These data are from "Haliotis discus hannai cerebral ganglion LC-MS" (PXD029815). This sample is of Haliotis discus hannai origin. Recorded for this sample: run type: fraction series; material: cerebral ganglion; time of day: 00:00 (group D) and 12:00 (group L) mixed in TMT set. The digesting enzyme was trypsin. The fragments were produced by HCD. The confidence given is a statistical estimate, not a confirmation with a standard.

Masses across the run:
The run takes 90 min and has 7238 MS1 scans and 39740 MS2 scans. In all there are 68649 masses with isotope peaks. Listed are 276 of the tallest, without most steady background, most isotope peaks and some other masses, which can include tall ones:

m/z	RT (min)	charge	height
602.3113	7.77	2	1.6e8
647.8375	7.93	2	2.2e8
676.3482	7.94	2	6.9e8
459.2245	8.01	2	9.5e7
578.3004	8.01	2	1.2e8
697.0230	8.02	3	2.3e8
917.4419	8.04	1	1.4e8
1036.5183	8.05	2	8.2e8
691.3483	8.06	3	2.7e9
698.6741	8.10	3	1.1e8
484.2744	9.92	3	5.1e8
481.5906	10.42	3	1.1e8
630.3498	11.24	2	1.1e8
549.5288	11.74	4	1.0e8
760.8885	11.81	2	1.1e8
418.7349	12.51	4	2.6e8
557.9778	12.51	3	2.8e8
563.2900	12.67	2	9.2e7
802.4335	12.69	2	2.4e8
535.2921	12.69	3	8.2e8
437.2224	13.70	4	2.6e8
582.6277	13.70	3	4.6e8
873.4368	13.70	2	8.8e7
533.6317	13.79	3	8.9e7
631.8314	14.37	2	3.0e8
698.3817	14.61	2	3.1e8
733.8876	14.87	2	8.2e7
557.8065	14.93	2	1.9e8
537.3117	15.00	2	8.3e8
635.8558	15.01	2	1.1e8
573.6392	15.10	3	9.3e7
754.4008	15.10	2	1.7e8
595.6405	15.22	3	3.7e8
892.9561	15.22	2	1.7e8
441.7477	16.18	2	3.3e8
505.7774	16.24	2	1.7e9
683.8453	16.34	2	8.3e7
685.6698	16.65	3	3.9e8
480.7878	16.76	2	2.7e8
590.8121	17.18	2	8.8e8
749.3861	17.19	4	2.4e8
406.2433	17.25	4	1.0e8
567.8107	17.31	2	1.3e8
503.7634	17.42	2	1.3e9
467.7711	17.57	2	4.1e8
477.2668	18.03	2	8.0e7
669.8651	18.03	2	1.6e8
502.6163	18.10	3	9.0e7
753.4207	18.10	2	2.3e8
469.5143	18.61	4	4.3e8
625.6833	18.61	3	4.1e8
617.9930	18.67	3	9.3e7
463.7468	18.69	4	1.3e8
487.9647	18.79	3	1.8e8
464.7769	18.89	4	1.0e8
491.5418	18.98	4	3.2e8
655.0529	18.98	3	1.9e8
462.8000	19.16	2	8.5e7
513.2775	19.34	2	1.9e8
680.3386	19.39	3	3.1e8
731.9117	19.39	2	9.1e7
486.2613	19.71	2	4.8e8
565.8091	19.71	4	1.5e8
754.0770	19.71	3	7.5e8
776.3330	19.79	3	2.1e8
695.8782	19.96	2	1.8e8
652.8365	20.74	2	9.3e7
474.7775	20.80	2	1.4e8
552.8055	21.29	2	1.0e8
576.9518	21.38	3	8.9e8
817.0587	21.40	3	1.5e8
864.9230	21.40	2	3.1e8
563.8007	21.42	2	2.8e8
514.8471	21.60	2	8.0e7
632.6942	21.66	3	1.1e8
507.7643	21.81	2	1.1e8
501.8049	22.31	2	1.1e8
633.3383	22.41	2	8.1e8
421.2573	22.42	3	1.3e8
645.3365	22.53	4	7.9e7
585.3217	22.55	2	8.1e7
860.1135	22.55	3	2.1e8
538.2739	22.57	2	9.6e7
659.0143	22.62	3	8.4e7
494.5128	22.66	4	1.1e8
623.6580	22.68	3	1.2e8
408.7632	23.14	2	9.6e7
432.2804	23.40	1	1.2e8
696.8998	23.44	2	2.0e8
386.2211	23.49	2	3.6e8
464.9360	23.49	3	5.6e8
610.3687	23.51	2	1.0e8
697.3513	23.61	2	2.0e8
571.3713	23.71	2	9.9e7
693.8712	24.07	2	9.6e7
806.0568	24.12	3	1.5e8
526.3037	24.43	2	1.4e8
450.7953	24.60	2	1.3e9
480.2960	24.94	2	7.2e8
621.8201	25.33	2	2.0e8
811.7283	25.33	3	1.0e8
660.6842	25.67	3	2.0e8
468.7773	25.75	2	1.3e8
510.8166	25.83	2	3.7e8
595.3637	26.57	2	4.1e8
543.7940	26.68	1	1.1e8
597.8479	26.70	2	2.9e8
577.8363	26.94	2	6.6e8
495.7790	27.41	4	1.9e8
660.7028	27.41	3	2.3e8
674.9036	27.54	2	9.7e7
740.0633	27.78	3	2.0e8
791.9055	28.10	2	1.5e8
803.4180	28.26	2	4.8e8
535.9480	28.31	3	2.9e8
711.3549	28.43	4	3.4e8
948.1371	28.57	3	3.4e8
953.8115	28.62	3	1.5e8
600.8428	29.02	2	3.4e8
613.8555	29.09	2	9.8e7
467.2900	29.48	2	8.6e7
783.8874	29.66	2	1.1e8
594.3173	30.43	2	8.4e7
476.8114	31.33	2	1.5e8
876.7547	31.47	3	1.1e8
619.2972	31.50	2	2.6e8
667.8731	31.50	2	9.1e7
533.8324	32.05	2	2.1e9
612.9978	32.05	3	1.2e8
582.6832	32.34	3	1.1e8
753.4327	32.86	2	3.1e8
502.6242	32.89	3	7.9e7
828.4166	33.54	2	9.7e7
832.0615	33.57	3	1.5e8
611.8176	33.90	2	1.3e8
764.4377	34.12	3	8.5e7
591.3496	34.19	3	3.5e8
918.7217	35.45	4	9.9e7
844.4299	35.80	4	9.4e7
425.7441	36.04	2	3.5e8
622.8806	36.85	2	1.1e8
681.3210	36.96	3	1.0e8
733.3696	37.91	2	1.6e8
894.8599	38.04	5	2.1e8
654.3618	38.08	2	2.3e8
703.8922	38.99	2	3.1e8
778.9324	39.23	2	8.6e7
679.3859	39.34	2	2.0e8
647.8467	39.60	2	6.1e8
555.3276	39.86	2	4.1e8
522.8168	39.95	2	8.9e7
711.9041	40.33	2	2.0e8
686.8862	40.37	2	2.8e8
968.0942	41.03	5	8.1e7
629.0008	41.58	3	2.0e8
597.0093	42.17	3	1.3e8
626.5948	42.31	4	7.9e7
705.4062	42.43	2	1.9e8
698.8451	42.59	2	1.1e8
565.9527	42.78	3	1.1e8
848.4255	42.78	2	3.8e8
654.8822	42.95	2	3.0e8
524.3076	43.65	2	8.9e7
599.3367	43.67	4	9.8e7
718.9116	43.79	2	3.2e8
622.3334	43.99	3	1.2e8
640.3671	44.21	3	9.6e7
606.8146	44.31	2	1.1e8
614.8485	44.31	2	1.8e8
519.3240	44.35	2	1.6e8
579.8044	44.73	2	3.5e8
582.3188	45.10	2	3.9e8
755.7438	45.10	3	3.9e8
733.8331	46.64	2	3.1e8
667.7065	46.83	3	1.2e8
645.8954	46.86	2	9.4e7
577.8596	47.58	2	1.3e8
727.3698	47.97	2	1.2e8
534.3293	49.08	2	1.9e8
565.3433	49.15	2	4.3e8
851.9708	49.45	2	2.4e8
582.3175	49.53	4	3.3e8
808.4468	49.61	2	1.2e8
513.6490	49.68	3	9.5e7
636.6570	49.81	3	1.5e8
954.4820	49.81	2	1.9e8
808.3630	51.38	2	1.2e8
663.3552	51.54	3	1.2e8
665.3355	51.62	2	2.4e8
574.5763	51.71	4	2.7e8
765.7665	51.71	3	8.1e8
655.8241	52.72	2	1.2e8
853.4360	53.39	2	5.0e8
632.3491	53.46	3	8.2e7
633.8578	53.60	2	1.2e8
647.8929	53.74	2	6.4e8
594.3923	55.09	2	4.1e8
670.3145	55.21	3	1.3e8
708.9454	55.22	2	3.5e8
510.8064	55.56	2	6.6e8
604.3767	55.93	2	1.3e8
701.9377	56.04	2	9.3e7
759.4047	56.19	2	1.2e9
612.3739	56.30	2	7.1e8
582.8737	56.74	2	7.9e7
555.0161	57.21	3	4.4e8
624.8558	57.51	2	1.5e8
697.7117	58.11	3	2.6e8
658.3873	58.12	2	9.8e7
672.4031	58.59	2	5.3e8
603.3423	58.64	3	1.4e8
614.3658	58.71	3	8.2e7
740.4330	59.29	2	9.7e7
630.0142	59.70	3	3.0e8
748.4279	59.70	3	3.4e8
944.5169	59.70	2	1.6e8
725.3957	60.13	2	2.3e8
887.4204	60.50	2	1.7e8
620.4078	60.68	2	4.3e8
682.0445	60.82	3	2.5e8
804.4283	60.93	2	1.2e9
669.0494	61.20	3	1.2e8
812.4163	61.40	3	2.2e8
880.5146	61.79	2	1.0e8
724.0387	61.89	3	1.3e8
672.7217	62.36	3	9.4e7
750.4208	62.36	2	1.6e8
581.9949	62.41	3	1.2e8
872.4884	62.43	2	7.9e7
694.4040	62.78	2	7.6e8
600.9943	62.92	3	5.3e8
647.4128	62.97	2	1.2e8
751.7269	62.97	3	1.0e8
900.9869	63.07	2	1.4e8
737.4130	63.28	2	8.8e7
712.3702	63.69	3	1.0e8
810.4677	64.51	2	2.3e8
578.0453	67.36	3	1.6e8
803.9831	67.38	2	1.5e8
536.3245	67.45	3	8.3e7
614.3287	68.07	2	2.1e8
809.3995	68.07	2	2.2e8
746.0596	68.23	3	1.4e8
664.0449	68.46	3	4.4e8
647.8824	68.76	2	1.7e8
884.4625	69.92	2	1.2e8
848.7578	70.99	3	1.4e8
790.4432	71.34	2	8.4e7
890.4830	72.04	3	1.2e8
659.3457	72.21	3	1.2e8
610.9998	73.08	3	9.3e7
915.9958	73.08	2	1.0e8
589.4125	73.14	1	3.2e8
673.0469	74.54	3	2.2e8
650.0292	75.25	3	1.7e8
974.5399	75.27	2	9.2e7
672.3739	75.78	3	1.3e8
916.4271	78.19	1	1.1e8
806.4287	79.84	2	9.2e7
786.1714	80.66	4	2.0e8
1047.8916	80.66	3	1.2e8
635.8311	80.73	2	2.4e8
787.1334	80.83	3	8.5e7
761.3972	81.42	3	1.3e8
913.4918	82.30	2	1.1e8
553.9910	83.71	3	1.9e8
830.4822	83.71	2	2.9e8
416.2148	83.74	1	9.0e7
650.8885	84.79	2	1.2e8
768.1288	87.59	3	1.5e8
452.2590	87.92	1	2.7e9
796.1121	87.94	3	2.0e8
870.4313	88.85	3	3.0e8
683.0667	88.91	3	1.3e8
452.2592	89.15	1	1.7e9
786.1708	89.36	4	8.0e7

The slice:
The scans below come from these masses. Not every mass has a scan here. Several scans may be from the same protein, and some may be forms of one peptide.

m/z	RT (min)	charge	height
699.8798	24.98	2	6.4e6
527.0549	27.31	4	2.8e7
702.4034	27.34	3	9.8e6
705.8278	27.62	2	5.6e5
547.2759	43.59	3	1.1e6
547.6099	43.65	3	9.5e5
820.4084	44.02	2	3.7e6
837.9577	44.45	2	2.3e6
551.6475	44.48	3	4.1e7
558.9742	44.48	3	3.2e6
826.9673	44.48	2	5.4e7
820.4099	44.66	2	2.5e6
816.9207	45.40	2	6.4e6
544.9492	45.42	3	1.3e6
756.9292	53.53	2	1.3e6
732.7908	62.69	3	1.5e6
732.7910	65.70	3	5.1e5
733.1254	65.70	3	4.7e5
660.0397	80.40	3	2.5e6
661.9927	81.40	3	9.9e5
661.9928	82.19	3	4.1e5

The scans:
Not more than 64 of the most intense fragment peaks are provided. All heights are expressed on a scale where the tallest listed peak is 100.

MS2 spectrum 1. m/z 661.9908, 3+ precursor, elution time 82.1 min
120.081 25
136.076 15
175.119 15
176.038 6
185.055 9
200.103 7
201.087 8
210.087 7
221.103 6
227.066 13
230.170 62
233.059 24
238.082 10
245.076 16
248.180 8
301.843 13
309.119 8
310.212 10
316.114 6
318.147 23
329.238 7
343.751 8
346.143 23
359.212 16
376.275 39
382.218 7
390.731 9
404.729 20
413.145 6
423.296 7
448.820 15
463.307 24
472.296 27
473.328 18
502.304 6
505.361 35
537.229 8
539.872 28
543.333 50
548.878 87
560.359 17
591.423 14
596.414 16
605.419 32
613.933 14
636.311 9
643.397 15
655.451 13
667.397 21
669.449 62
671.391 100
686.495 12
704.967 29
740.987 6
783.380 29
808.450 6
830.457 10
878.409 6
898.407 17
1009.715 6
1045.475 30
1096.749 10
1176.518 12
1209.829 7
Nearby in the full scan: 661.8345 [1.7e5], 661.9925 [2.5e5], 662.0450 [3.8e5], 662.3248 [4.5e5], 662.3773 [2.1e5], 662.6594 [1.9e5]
Fragment assignments:
  175.12 y1
  636.31 y5
  783.38 y6
  898.41 y7
  1045.48 y8
  1176.52 y9
  359.21 b1
  472.30 b2
  543.33 b3
  671.39 b4
  808.45 b5
  404.73 b5++
  643.40 a4
  120.08 imm F
  230.17 tag ion
Candidate: [+229.1629]-ELAQHMFDFTC[+57.0215]LSR
Confidence in the match: 99%

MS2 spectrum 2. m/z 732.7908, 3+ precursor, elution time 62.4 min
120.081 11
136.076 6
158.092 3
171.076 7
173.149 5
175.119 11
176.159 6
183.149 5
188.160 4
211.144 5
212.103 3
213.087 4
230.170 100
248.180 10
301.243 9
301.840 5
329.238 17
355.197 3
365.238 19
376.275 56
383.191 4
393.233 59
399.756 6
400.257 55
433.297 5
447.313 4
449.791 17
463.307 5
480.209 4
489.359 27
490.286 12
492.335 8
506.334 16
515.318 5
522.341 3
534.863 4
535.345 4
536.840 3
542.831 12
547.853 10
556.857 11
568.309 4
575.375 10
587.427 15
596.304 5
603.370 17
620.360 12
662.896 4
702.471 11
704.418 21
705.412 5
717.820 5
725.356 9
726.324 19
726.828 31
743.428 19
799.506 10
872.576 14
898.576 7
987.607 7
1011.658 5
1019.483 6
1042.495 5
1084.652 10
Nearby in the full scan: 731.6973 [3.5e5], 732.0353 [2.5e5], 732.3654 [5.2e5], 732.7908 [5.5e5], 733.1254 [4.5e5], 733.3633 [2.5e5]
Fragment assignments:
  376.28 y1
  489.36 y2
  702.47 y4
  872.58 y6
  987.61 y7
  1084.65 y8
  542.83 y8++
  587.43 b1
  799.51 b3
  400.26 b3++
  898.58 b4
  449.79 b4++
  1011.66 b5
  506.33 b5++
  556.86 b6++
  662.90 b8++
  547.85 b6-H2O++
  383.19 int. PN[+0.9840]GL
  596.30 int. PN[+0.9840]GLNV
  230.17 tag ion
Candidate: [+229.1629]-K[+229.1629]PDVITPN[+0.9840]GLNVIK[+229.1629]
Confidence in the match: 99%

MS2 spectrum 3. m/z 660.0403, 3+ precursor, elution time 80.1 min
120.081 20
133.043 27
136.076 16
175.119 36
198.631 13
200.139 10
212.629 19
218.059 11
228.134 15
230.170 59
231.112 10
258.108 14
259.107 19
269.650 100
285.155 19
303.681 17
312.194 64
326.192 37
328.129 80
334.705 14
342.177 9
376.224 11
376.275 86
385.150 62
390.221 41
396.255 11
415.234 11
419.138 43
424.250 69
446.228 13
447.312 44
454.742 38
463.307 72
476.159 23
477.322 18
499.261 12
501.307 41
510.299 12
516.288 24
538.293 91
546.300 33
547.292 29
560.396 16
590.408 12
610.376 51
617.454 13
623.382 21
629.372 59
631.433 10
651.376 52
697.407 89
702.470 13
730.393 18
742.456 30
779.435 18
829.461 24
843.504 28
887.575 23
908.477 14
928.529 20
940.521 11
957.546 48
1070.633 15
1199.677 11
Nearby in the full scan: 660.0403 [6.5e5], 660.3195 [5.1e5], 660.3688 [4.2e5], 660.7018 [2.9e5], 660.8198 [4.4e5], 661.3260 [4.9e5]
Fragment assignments:
  175.12 y1
  516.29 y4
  629.37 y5
  742.46 y6
  843.50 y7
  957.55 y8
  1070.63 y9
  1199.68 y10
  424.25 b2
  212.63 b2++
  538.29 b3
  269.65 b3++
  651.38 b4
  326.19 b4++
  779.44 b5
  390.22 b5++
  908.48 b6
  454.74 b6++
  499.26 y4-NH3
  940.52 y8-NH3
  446.23 b6-NH3++
  396.26 a2
  510.30 a3
  623.38 a4
  342.18 int. INN
  230.17 tag ion
Candidate: [+229.1629]-GHNIQELNTIINNLR
Confidence in the match: 99%

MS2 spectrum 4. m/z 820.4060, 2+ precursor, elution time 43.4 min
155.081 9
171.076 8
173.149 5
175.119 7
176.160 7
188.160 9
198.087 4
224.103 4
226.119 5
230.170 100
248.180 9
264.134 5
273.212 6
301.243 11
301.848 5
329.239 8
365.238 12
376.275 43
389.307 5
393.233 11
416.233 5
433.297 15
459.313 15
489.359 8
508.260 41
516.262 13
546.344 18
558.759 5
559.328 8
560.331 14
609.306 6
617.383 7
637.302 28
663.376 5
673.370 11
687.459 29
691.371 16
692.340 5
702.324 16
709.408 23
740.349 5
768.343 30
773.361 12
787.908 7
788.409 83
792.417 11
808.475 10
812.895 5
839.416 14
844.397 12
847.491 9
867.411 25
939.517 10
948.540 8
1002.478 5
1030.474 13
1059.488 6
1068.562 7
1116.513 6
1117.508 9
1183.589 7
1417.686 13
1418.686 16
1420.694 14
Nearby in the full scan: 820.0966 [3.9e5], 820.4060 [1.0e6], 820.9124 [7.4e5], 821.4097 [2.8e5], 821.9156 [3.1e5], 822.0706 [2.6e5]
Fragment assignments:
  376.28 y1
  393.23 b1
  508.26 b2
  637.30 b3
  768.34 b4
  867.41 b5
  1030.47 b6
  1117.51 b7
  459.31 y2-CH4SO
  546.34 y3-CH4SO
  709.41 y4-CH4SO
  808.48 y5-CH4SO
  939.52 y6-CH4SO
  1068.56 y7-CH4SO
  1183.59 y8-CH4SO
  365.24 a1
  609.31 a3
  740.35 a4
  839.42 a5
  1002.48 a6
  788.41 prec-CH4SO++
  230.17 tag ion
Candidate: [+229.1629]-YDEMVYSM[+15.9949]K[+229.1629]
Confidence in the match: 90%

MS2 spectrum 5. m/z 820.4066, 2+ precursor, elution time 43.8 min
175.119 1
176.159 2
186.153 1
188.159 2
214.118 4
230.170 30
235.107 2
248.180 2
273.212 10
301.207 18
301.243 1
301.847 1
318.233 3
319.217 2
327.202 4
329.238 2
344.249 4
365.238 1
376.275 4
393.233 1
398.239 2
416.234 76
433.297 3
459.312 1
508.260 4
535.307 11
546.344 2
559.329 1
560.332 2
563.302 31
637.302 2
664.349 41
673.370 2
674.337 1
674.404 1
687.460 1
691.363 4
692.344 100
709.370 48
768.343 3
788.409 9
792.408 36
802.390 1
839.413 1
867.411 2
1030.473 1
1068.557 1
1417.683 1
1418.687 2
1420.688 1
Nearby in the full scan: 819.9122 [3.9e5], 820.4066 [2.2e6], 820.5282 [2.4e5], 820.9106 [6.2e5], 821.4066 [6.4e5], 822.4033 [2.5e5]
The same precursor as scan 4 and at about the same time. The peaks in common include scan 4's b1, b2, b3, b4, b5, b6 and y1.
Fragment assignments:
  376.28 y1
  393.23 b1
  508.26 b2
  637.30 b3
  768.34 b4
  867.41 b5
  1030.47 b6
  459.31 y2-CH4SO
  546.34 y3-CH4SO
  1068.56 y7-CH4SO
  365.24 a1
  839.41 a5
  788.41 prec-CH4SO++
  230.17 tag ion
Candidate: [+229.1629]-YDEMVYSM[+15.9949]K[+229.1629]
Confidence in the match: 90%

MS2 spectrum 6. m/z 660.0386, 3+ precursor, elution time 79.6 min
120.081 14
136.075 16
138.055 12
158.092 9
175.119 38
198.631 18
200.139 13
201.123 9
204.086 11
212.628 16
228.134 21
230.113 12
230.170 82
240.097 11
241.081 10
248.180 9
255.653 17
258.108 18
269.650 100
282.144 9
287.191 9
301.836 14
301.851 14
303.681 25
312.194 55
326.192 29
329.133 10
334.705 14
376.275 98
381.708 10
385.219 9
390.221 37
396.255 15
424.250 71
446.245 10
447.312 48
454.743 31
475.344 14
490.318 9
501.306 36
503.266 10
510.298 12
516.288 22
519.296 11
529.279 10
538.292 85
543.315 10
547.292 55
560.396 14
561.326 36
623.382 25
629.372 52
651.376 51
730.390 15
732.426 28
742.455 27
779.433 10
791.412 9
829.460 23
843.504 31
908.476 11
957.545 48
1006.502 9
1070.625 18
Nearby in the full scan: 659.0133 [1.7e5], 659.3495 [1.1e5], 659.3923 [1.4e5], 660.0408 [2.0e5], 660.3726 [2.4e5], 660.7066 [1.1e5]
Same precursor as scan 3 and at about the same time. The peaks in common include that scan's b6++, y1, y4, y5, y6, y7, y8 and y9.
Fragment assignments:
  175.12 y1
  516.29 y4
  629.37 y5
  742.46 y6
  843.50 y7
  957.55 y8
  1070.63 y9
  287.19 b1
  424.25 b2
  212.63 b2++
  538.29 b3
  269.65 b3++
  651.38 b4
  326.19 b4++
  779.43 b5
  390.22 b5++
  908.48 b6
  454.74 b6++
  158.09 y1-NH3
  385.22 y3-NH3
  381.71 b5-NH3++
  396.26 a2
  510.30 a3
  623.38 a4
  200.14 int. NI-CO
  228.13 int. NI
  230.11 int. QE-CO
  240.10 int. QE-H2O
  258.11 int. QE
  230.17 tag ion
Candidate: [+229.1629]-GHNIQELNTIINNLR
Confidence in the match: 99%

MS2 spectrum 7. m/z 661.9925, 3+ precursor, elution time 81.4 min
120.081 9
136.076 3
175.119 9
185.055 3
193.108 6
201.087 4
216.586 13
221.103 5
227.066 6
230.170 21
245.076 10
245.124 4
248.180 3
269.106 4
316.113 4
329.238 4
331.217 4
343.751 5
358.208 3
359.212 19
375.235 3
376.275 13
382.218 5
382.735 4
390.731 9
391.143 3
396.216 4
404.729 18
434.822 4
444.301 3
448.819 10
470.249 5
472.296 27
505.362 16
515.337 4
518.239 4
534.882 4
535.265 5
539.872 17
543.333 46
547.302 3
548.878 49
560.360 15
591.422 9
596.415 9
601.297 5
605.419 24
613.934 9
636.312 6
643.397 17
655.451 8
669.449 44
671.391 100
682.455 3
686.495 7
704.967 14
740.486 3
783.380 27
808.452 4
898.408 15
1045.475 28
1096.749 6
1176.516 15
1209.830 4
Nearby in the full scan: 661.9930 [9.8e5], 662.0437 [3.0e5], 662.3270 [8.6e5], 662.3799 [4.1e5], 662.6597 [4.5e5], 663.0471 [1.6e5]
The same precursor as scan 1. Recurring here: scan 1's b5, b5++, y1, y5, y6, y7, y8 and y9.
Fragment assignments:
  175.12 y1
  375.24 y3
  535.27 y4
  636.31 y5
  783.38 y6
  898.41 y7
  1045.48 y8
  1176.52 y9
  359.21 b1
  472.30 b2
  543.33 b3
  671.39 b4
  808.45 b5
  404.73 b5++
  470.25 b6++
  601.30 b8++
  245.12 y2-NH3
  358.21 y3-NH3
  518.24 y4-NH3
  396.22 b5-NH3++
  331.22 a1
  444.30 a2
  515.34 a3
  643.40 a4
  269.11 int. HM
  120.08 imm F
  230.17 tag ion
Candidate: [+229.1629]-ELAQHMFDFTC[+57.0215]LSR
Confidence in the match: 99%

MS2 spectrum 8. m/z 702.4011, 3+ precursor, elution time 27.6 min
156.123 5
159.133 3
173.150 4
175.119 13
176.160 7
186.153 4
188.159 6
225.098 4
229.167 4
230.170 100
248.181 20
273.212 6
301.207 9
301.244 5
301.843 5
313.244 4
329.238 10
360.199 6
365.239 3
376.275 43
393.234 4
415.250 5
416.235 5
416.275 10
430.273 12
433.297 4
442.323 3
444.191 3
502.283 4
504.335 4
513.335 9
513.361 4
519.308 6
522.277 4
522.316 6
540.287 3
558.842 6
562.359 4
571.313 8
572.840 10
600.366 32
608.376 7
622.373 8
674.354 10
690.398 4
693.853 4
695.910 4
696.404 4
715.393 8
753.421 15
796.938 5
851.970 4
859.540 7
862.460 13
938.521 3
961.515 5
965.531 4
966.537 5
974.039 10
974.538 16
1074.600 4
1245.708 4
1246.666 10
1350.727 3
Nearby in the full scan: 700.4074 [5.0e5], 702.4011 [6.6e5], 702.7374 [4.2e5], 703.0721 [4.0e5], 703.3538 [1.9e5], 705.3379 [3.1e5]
Fragment assignments:
  376.28 y1
  513.34 y2
  600.37 y3
  715.39 y4
  862.46 y5
  1246.67 y9
  301.21 b1
  415.25 b2
  502.28 b3
  859.54 b4
  430.27 b4++
  522.32 b6++
  572.84 b7++
  622.37 b8++
  695.91 b9++
  753.42 b10++
  796.94 b11++
  273.21 a1
  696.40 prec-H2O+++
  230.17 tag ion
Candidate: [+229.1629]-ANSK[+229.1629]PSTVFDSHK[+229.1629]
Confidence in the match: 99%

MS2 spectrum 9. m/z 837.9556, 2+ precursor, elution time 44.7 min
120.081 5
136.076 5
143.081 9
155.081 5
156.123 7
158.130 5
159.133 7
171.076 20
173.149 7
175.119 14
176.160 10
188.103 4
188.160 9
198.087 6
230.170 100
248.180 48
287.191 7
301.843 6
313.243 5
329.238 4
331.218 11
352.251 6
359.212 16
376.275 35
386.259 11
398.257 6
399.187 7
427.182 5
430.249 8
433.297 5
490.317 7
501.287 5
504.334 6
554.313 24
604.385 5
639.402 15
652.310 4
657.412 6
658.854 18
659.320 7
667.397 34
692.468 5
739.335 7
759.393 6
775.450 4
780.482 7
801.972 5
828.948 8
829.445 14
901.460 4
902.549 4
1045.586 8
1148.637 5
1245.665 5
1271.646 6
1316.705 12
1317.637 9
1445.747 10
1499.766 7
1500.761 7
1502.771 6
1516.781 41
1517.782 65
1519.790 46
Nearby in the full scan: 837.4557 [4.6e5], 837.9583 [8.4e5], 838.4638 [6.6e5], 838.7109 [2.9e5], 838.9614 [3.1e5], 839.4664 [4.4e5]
Fragment assignments:
  376.28 y1
  1245.67 y9
  1316.71 y10
  658.85 y10++
  359.21 b1
  430.25 b2
  501.29 b3
  652.31 b4
  331.22 a1
  828.95 prec-H2O++
  829.45 prec-NH3++
  136.08 imm Y
  230.17 tag ion
Candidate: [+229.1629]-EAAENSLVAYK[+229.1629] + a sodium ion in place of a proton (+21.982 Da) (site open)
Confidence in the match: 90%

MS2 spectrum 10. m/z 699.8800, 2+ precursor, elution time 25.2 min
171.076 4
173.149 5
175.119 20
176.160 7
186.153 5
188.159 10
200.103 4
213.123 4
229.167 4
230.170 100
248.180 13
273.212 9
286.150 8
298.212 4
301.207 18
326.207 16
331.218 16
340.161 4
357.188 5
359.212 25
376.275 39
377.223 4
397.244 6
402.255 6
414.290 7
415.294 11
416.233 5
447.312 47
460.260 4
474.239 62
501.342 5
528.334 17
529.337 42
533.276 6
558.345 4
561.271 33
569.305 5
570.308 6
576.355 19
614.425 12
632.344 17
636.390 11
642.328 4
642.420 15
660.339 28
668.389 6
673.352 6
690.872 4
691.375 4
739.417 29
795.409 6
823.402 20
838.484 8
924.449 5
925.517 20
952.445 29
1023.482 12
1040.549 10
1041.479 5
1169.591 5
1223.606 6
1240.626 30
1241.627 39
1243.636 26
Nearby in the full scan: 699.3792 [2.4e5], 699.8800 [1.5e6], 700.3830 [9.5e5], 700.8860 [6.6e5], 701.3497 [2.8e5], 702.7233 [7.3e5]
Fragment assignments:
  376.28 y1
  447.31 y2
  576.36 y3
  739.42 y4
  838.48 y5
  925.52 y6
  1040.55 y7
  359.21 b1
  474.24 b2
  561.27 b3
  660.34 b4
  823.40 b5
  952.45 b6
  1023.48 b7
  558.35 y3-H2O
  642.33 b4-H2O
  331.22 a1
  533.28 a3
  632.34 a4
  795.41 a5
  924.45 a6
  690.87 prec-H2O++
  230.17 tag ion
  691.38 prec-H2O++ iso1
Candidate: [+229.1629]-EDSVYEAK[+229.1629]
Confidence in the match: 99%

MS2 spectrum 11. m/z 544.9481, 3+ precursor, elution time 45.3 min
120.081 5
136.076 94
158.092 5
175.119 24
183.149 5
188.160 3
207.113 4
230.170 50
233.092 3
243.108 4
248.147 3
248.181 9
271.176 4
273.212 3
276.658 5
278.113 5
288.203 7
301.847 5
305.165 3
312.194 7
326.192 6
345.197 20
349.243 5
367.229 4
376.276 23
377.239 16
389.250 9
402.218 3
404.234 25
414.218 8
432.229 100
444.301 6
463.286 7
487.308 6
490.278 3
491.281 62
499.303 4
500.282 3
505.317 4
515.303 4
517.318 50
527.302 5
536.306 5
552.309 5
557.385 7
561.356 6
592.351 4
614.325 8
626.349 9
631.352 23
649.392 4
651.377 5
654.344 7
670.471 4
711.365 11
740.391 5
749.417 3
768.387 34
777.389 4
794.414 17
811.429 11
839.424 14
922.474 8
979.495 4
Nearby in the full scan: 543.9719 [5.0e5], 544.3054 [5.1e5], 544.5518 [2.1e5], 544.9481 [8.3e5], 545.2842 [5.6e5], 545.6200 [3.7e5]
Fragment assignments:
  175.12 y1
  288.20 y2
  389.25 y3
  631.35 y5
  794.41 y6
  922.47 y8
  979.50 y9
  377.24 b1
  491.28 b2
  654.34 b3
  711.37 b4
  768.39 b5
  839.42 b6
  158.09 y1-NH3
  271.18 y2-NH3
  499.30 y4-H2O
  500.28 y4-NH3
  614.33 y5-NH3
  777.39 y6-NH3
  349.24 a1
  463.29 a2
  626.35 a3
  740.39 a5
  811.43 a6
  243.11 int. NQ
  278.11 int. NY
  120.08 imm F
  136.08 imm Y
  230.17 tag ion
Candidate: [+229.1629]-FNYGGAYNQTIR
Confidence in the match: 99%

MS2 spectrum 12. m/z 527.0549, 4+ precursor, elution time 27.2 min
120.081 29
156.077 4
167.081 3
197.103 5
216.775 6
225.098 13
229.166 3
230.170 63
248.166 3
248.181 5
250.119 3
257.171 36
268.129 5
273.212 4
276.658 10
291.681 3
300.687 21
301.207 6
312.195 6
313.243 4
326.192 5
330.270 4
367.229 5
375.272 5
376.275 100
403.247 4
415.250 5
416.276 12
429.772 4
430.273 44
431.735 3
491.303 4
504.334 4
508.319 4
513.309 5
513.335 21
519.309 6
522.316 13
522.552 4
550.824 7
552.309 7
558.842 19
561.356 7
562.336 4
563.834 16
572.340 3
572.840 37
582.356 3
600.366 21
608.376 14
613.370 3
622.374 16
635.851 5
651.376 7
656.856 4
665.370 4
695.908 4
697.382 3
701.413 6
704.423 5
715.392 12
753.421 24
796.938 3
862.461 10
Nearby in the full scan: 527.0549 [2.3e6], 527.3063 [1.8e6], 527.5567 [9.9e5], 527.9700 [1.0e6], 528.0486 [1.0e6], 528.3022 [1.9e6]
Same neutral mass as scan 8, at another charge and at about the same time. The peaks in common include that scan's b9++, b10++, b11++, y1, y2, y3, y4 and y5.
Fragment assignments:
  376.28 y1
  513.34 y2
  257.17 y2++
  600.37 y3
  300.69 y3++
  715.39 y4
  862.46 y5
  431.74 y5++
  301.21 b1
  415.25 b2
  430.27 b4++
  522.32 b6++
  572.84 b7++
  622.37 b8++
  695.91 b9++
  753.42 b10++
  796.94 b11++
  582.36 y3-H2O
  291.68 y3-H2O++
  697.38 y4-H2O
  513.31 b6-H2O++
  563.83 b7-H2O++
  613.37 b8-H2O++
  273.21 a1
  522.55 prec-H2O++++
  197.10 int. SH-CO
  225.10 int. SH
  120.08 imm F
  230.17 tag ion
Candidate: [+229.1629]-ANSK[+229.1629]PSTVFDSHK[+229.1629]
Confidence in the match: 99%

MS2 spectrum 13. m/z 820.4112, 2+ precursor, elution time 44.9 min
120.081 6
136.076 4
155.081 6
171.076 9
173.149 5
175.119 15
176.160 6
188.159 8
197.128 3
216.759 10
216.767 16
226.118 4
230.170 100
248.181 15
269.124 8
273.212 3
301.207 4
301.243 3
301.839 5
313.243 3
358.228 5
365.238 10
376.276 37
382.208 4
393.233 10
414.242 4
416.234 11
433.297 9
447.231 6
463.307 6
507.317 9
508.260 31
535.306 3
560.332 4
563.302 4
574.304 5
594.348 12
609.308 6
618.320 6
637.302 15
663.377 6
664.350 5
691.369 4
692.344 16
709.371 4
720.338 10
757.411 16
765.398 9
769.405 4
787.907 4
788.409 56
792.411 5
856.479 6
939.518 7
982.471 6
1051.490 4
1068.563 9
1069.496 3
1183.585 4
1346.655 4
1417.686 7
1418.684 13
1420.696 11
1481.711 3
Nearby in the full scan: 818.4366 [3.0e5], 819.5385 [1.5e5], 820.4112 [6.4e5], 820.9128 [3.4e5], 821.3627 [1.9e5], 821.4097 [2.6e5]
The same precursor as scan 5. A modification may sit on another residue here, which would move the fragments between the two sites. Recurring here: that scan's b1, b2, b3 and y1.
Fragment assignments:
  376.28 y1
  507.32 y2
  594.35 y3
  757.41 y4
  856.48 y5
  393.23 b1
  508.26 b2
  637.30 b3
  939.52 y6-CH4SO
  1068.56 y7-CH4SO
  1183.59 y8-CH4SO
  720.34 b4-CH4SO
  982.47 b6-CH4SO
  1069.50 b7-CH4SO
  365.24 a1
  609.31 a3
  788.41 prec-CH4SO++
  136.08 imm Y
  230.17 tag ion
Candidate: [+229.1629]-YDEM[+15.9949]VYSMK[+229.1629]
Confidence in the match: 99%

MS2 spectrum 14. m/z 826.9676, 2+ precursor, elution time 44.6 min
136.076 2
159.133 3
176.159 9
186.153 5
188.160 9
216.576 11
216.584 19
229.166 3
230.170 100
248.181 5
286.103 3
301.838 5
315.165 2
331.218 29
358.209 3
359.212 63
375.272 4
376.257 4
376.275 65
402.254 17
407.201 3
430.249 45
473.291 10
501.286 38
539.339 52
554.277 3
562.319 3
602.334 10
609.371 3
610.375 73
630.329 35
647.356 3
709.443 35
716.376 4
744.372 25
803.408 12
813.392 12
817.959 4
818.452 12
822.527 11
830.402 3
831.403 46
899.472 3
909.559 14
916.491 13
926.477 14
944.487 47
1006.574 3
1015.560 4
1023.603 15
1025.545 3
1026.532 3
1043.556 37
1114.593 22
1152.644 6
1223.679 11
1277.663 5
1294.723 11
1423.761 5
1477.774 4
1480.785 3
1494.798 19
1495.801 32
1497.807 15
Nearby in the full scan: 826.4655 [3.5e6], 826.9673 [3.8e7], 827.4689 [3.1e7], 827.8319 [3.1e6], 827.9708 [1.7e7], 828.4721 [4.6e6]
Against scan 9, this peptide measures about 21.98 Da lighter. Shared peaks include scan 9's b1, b2, b3 and y1. Shifted by that mass: scan 9's b4 to 630.33, y9 to 1223.68, y10 to 1294.72.
Fragment assignments:
  376.28 y1
  539.34 y2
  610.38 y3
  709.44 y4
  822.53 y5
  909.56 y6
  1023.60 y7
  1152.64 y8
  1223.68 y9
  1294.72 y10
  359.21 b1
  430.25 b2
  501.29 b3
  630.33 b4
  744.37 b5
  831.40 b6
  944.49 b7
  1043.56 b8
  1114.59 b9
  1277.66 b10
  1006.57 y7-NH3
  813.39 b6-H2O
  926.48 b7-H2O
  1025.55 b8-H2O
  1026.53 b8-NH3
  331.22 a1
  402.25 a2
  473.29 a3
  602.33 a4
  716.38 a5
  803.41 a6
  916.49 a7
  1015.56 a8
  817.96 prec-H2O++
  818.45 prec-NH3++
  315.17 int. NSL
  136.08 imm Y
  230.17 tag ion
Candidate: [+229.1629]-EAAENSLVAYK[+229.1629]
Confidence in the match: 99%

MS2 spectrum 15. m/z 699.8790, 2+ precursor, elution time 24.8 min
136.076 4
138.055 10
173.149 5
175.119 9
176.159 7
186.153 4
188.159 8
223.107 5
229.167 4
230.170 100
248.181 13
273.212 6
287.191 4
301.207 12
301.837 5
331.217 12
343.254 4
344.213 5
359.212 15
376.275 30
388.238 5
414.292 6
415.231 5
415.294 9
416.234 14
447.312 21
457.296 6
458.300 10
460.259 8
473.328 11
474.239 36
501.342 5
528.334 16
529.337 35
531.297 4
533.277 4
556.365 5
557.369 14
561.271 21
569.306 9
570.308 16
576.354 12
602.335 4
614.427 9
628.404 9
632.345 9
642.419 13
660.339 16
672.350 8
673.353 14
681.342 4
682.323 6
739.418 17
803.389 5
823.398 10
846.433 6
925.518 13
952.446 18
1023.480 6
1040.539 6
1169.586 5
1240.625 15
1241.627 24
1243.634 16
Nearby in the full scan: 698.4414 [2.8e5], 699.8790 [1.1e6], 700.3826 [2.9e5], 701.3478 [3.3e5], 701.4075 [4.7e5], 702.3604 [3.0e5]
The same precursor as scan 10 and at about the same time. The peaks in common include scan 10's b6, b7, y1, y2, y3, y4, y6 and y7.
Fragment assignments:
  376.28 y1
  447.31 y2
  576.35 y3
  739.42 y4
  925.52 y6
  1040.54 y7
  359.21 b1
  474.24 b2
  561.27 b3
  660.34 b4
  823.40 b5
  952.45 b6
  1023.48 b7
  331.22 a1
  533.28 a3
  632.35 a4
  136.08 imm Y
  230.17 tag ion
Candidate: [+229.1629]-EDSVYEAK[+229.1629]
Confidence in the match: 99%

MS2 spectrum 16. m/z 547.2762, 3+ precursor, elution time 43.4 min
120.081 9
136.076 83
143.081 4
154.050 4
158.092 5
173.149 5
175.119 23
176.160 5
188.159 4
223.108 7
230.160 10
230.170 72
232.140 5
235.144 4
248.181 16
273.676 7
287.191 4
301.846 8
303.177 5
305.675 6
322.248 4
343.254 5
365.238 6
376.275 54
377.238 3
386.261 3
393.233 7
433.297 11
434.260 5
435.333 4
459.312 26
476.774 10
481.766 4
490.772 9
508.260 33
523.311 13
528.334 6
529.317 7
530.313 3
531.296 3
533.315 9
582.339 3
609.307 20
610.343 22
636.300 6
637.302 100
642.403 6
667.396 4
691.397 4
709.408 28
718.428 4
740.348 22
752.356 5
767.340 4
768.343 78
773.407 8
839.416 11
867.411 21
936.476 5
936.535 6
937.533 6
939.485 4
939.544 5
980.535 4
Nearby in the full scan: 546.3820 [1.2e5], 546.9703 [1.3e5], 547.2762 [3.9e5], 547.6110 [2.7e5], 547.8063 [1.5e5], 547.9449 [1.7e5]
The same neutral mass as scan 13, at another charge. A modification may sit on another residue here, which would move the fragments between the two sites. The peaks in common include that scan's b1, b2, b3 and y1.
Fragment assignments:
  376.28 y1
  523.31 y2
  610.34 y3
  305.68 y3++
  773.41 y4
  393.23 b1
  508.26 b2
  637.30 b3
  768.34 b4
  867.41 b5
  459.31 y2-CH4SO
  273.68 y3-CH4SO++
  709.41 y4-CH4SO
  365.24 a1
  609.31 a3
  740.35 a4
  839.42 a5
  136.08 imm Y
  230.17 tag ion
Candidate: [+229.1629]-YDEMVYSM[+15.9949]K[+229.1629]
Confidence in the match: 99%

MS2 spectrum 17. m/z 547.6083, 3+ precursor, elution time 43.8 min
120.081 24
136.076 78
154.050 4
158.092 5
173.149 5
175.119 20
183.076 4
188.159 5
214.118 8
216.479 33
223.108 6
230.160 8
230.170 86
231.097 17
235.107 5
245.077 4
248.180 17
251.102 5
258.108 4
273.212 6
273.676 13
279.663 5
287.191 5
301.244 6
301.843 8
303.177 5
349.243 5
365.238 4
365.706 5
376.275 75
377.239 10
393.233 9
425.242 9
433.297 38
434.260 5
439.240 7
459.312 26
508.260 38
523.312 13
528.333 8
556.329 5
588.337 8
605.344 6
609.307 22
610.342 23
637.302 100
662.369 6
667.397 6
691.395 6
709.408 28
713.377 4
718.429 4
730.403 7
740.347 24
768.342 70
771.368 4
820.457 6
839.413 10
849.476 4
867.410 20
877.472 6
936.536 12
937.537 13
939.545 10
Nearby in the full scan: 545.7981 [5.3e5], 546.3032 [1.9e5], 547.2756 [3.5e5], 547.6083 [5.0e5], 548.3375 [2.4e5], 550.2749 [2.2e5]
Fragment assignments:
  376.28 y1
  523.31 y2
  610.34 y3
  393.23 b1
  508.26 b2
  637.30 b3
  768.34 b4
  867.41 b5
  459.31 y2-CH4SO
  709.41 y4-CH4SO
  365.24 a1
  609.31 a3
  740.35 a4
  839.41 a5
  223.11 int. YS-CO
  245.08 int. DE
  251.10 int. YS
  136.08 imm Y
  230.17 tag ion
Candidate: [+229.1629]-YDEMVYSM[+15.9949]K[+229.1629] via the M+1 peak
Confidence in the match: 99%

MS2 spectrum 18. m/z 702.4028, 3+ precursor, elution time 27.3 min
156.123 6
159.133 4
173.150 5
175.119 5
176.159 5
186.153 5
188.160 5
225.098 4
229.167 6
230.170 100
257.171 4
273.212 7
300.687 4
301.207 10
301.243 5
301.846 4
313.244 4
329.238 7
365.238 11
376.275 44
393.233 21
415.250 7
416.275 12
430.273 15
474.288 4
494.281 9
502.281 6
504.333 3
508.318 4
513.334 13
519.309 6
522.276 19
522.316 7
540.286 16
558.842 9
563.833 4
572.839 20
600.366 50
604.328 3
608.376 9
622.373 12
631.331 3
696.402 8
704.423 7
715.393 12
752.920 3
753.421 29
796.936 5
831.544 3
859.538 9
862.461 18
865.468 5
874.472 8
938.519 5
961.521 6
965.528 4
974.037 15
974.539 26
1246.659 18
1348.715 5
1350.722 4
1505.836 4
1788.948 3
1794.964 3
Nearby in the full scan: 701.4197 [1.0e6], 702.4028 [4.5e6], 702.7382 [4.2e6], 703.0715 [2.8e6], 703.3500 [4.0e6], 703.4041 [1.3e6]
The same neutral mass as scan 12, in a different charge state and at about the same time. The peaks in common include that scan's b11++, y1, y2, y2++, y3, y3++, y4 and y5.
Fragment assignments:
  376.28 y1
  513.33 y2
  257.17 y2++
  600.37 y3
  300.69 y3++
  715.39 y4
  862.46 y5
  961.52 y6
  1246.66 y9
  301.21 b1
  415.25 b2
  502.28 b3
  859.54 b4
  430.27 b4++
  522.32 b6++
  572.84 b7++
  622.37 b8++
  1505.84 b10
  753.42 b10++
  796.94 b11++
  865.47 b12++
  563.83 b7-H2O++
  273.21 a1
  474.29 a3
  831.54 a4
  696.40 prec-H2O+++
  225.10 int. SH
  230.17 tag ion
Candidate: [+229.1629]-ANSK[+229.1629]PSTVFDSHK[+229.1629]
Confidence in the match: 99%

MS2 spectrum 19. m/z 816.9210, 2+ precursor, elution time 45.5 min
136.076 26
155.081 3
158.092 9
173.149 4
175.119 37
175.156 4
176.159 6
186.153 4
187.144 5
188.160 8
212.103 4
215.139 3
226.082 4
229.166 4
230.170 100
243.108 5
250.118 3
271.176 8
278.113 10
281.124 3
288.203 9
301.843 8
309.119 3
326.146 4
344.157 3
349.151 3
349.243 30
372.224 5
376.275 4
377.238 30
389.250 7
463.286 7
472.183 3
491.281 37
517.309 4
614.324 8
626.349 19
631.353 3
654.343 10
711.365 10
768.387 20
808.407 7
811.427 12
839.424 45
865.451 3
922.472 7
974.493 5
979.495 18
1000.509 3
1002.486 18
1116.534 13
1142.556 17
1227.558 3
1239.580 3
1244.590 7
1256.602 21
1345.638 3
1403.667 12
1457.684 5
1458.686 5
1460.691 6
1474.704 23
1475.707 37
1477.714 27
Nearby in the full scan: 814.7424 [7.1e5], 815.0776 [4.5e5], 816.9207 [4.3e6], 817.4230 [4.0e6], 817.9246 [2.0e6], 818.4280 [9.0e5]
The same neutral mass as scan 11, at another charge and at about the same time. Recurring here: scan 11's b5, b6, y1, y2, y3, y5, y8 and y9.
Fragment assignments:
  175.12 y1
  288.20 y2
  389.25 y3
  517.31 y4
  631.35 y5
  865.45 y7
  922.47 y8
  979.50 y9
  1142.56 y10
  1256.60 y11
  377.24 b1
  491.28 b2
  654.34 b3
  711.37 b4
  768.39 b5
  839.42 b6
  1002.49 b7
  1116.53 b8
  1244.59 b9
  1345.64 b10
  158.09 y1-NH3
  271.18 y2-NH3
  372.22 y3-NH3
  614.32 y5-NH3
  1239.58 y11-NH3
  1227.56 b9-NH3
  349.24 a1
  463.29 a2
  626.35 a3
  811.43 a6
  974.49 a7
  808.41 prec-NH3++
  187.14 int. TI-CO
  215.14 int. TI
  243.11 int. NQ
  250.12 int. NY-CO
  278.11 int. NY
  326.15 int. NQT-H2O
  344.16 int. NQT
  349.15 int. AYN
  136.08 imm Y
  230.17 tag ion
Candidate: [+229.1629]-FNYGGAYNQTIR
Confidence in the match: 99%

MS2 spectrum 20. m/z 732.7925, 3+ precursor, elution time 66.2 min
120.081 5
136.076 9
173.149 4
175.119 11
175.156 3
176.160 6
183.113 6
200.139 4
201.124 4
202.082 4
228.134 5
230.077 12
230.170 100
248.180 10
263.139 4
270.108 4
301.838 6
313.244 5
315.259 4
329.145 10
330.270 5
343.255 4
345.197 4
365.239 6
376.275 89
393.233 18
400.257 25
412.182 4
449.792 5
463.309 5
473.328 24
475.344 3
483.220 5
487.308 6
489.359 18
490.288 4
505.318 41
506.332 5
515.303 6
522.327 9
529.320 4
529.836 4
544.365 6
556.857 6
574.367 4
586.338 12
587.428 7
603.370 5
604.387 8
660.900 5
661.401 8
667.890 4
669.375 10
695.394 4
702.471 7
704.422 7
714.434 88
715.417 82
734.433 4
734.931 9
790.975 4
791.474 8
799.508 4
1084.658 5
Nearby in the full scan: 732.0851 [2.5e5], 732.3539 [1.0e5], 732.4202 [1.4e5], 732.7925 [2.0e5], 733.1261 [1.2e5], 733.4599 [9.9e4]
Same precursor as scan 2, but 4 min later. Shared peaks include that scan's b3++, b4++, b5++, b6++, y1, y2, y4 and y8.
Fragment assignments:
  376.28 y1
  489.36 y2
  702.47 y4
  1084.66 y8
  587.43 b1
  799.51 b3
  400.26 b3++
  449.79 b4++
  506.33 b5++
  556.86 b6++
  270.11 int. PN[+0.9840]G
  230.17 tag ion
Candidate: [+229.1629]-K[+229.1629]PDVITPN[+0.9840]GLNVIK[+229.1629]
Confidence in the match: 90%

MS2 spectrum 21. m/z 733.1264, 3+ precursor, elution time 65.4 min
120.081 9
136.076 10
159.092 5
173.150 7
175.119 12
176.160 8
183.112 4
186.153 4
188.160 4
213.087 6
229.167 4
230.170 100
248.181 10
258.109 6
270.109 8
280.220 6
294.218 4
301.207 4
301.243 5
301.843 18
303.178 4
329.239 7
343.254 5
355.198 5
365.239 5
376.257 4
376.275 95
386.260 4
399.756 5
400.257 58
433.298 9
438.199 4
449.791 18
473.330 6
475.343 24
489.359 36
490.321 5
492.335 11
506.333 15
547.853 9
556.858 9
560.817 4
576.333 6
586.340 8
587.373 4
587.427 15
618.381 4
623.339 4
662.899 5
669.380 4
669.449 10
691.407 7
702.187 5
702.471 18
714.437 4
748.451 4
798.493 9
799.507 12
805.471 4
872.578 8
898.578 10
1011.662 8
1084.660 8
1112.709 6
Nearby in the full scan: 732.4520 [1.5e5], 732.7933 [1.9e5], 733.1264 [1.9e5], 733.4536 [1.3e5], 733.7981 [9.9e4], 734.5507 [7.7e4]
Fragment assignments:
  376.28 y1
  489.36 y2
  702.47 y4
  872.58 y6
  1084.66 y8
  805.47 y13++
  587.43 b1
  294.22 b1++
  799.51 b3
  400.26 b3++
  898.58 b4
  449.79 b4++
  1011.66 b5
  506.33 b5++
  1112.71 b6
  556.86 b6++
  662.90 b8++
  691.41 b9++
  547.85 b6-H2O++
  213.09 int. PD
  270.11 int. PN[+0.9840]G
  623.34 int. PDVITP
  230.17 tag ion
Candidate: [+229.1629]-K[+229.1629]PDVITPN[+0.9840]GLNVIK[+229.1629] via the M+1 peak
Confidence in the match: 90%

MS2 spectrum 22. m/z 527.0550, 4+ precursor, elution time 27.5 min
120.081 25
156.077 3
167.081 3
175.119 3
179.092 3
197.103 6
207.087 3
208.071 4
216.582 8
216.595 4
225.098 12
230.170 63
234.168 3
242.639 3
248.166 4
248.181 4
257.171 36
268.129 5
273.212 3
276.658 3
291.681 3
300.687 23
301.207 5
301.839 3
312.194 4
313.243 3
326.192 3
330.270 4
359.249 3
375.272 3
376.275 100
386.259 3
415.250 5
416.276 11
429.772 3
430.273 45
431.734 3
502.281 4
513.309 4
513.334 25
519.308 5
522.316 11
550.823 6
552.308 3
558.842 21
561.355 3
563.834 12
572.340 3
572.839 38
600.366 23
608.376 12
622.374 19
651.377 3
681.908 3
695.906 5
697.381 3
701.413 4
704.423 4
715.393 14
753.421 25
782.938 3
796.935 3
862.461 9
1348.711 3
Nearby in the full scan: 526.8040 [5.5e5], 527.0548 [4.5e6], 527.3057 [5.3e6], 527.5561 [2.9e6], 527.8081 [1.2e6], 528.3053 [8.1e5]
Same precursor as scan 12 and at about the same time. Recurring here: scan 12's y1, y2, y2++, y3, y3++, y4, y5 and y5++.
Fragment assignments:
  376.28 y1
  513.33 y2
  257.17 y2++
  600.37 y3
  300.69 y3++
  715.39 y4
  862.46 y5
  431.73 y5++
  301.21 b1
  415.25 b2
  502.28 b3
  430.27 b4++
  522.32 b6++
  572.84 b7++
  622.37 b8++
  695.91 b9++
  753.42 b10++
  796.94 b11++
  359.25 y1-NH3
  291.68 y3-H2O++
  697.38 y4-H2O
  513.31 b6-H2O++
  563.83 b7-H2O++
  273.21 a1
  197.10 int. SH-CO
  207.09 int. SH-H2O
  225.10 int. SH
  120.08 imm F
  230.17 tag ion
Candidate: [+229.1629]-ANSK[+229.1629]PSTVFDSHK[+229.1629]
Confidence in the match: 99%

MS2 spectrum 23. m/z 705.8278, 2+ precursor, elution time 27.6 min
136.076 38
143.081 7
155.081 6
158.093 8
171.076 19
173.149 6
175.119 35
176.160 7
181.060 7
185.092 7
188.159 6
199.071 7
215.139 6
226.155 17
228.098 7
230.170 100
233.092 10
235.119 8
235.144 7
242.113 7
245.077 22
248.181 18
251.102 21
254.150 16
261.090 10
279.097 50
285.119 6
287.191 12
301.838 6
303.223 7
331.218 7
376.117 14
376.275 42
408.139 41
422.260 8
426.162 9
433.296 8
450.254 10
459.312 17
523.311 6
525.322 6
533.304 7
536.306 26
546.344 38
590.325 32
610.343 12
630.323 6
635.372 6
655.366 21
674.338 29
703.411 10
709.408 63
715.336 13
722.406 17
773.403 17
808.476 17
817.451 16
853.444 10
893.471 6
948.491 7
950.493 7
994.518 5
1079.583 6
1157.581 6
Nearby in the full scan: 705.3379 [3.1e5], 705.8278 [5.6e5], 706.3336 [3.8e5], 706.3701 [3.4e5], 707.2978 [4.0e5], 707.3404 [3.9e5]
Relative to scan 4, this peptide measures about 229.16 Da lighter. The peaks in common include scan 4's y1. Shifted by that mass: that scan's b2 to 279.10, b3 to 408.14.
Fragment assignments:
  376.28 y1
  523.31 y2
  610.34 y3
  773.40 y4
  279.10 b2
  408.14 b3
  459.31 y2-CH4SO
  546.34 y3-CH4SO
  709.41 y4-CH4SO
  808.48 y5-CH4SO
  261.09 b2-H2O
  251.10 a2
  376.12 int. DEM
  136.08 imm Y
  230.17 tag ion
Candidate: YDEMVYSM[+15.9949]K[+229.1629]
Confidence in the match: 99%

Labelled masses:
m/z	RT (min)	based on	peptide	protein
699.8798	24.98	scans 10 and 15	[+229.1629]-EDSVYEAK[+229.1629]	14-3-3 protein epsilon (A0A977THL8)
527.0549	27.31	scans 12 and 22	[+229.1629]-ANSK[+229.1629]PSTVFDSHK[+229.1629]	Hemocyanin type 2 (A0A7R6MNQ8)
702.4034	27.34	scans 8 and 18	[+229.1629]-ANSK[+229.1629]PSTVFDSHK[+229.1629]	Hemocyanin type 2 (A0A7R6MNQ8)
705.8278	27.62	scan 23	YDEMVYSM[+15.9949]K[+229.1629]	14-3-3 protein epsilon (A0A977THL8)
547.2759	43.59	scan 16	[+229.1629]-YDEMVYSM[+15.9949]K[+229.1629]	14-3-3 protein epsilon (A0A977THL8)
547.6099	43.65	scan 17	[+229.1629]-YDEMVYSM[+15.9949]K[+229.1629] via the M+1 peak	14-3-3 protein epsilon (A0A977THL8)
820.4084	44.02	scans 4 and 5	[+229.1629]-YDEMVYSM[+15.9949]K[+229.1629]	14-3-3 protein epsilon (A0A977THL8)
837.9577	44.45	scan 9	[+229.1629]-EAAENSLVAYK[+229.1629] and a sodium ion in place of a proton (+21.982 Da), position not fixed by the fragments	14-3-3 protein epsilon (A0A977THL8)
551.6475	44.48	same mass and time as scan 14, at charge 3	[+229.1629]-EAAENSLVAYK[+229.1629]	14-3-3 protein epsilon (A0A977THL8)
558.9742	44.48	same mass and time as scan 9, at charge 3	[+229.1629]-EAAENSLVAYK[+229.1629] with a sodium ion in place of a proton (+21.982 Da); the site is not settled	14-3-3 protein epsilon (A0A977THL8)
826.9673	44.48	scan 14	[+229.1629]-EAAENSLVAYK[+229.1629]	14-3-3 protein epsilon (A0A977THL8)
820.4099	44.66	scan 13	[+229.1629]-YDEM[+15.9949]VYSMK[+229.1629]	14-3-3 protein epsilon (A0A977THL8)
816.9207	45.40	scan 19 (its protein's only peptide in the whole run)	[+229.1629]-FNYGGAYNQTIR	Galectin (A3FKF6) (rests on one peptide)
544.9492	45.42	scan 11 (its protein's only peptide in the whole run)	[+229.1629]-FNYGGAYNQTIR	Galectin (A3FKF6) (rests on one peptide)
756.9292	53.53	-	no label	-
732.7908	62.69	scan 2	[+229.1629]-K[+229.1629]PDVITPN[+0.9840]GLNVIK[+229.1629]	Gys
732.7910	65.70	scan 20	[+229.1629]-K[+229.1629]PDVITPN[+0.9840]GLNVIK[+229.1629]	Gys
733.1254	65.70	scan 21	[+229.1629]-K[+229.1629]PDVITPN[+0.9840]GLNVIK[+229.1629] via the M+1 peak	Gys
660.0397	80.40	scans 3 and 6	[+229.1629]-GHNIQELNTIINNLR	Hemocyanin type 2 (A0A7R6MNQ8)
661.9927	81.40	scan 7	[+229.1629]-ELAQHMFDFTC[+57.0215]LSR	Gys
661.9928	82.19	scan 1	[+229.1629]-ELAQHMFDFTC[+57.0215]LSR	Gys

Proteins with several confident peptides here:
- Scans 1, 2, 7, 20 and 21: 2 peptides of Glycogen [starch] synthase (Gys, A0A4P2VNX2, Haliotis discus). These scans cover residues 282-295 and 575-588 of its 681 residues.
- Scans 3, 6, 8, 12, 18 and 22: 2 peptides of Hemocyanin type 2 (A0A7R6MNQ8, Haliotis discus). These scans cover residues 3142-3154 and 3166-3180 of its 3426 residues.
- Scans 4, 5, 9, 10, 13, 14, 15, 16, 17 and 23: 3 peptides of 14-3-3 protein epsilon (A0A977THL8, Haliotis discus). These scans cover residues 13-20, 28-36 and 153-163 of its 266 residues.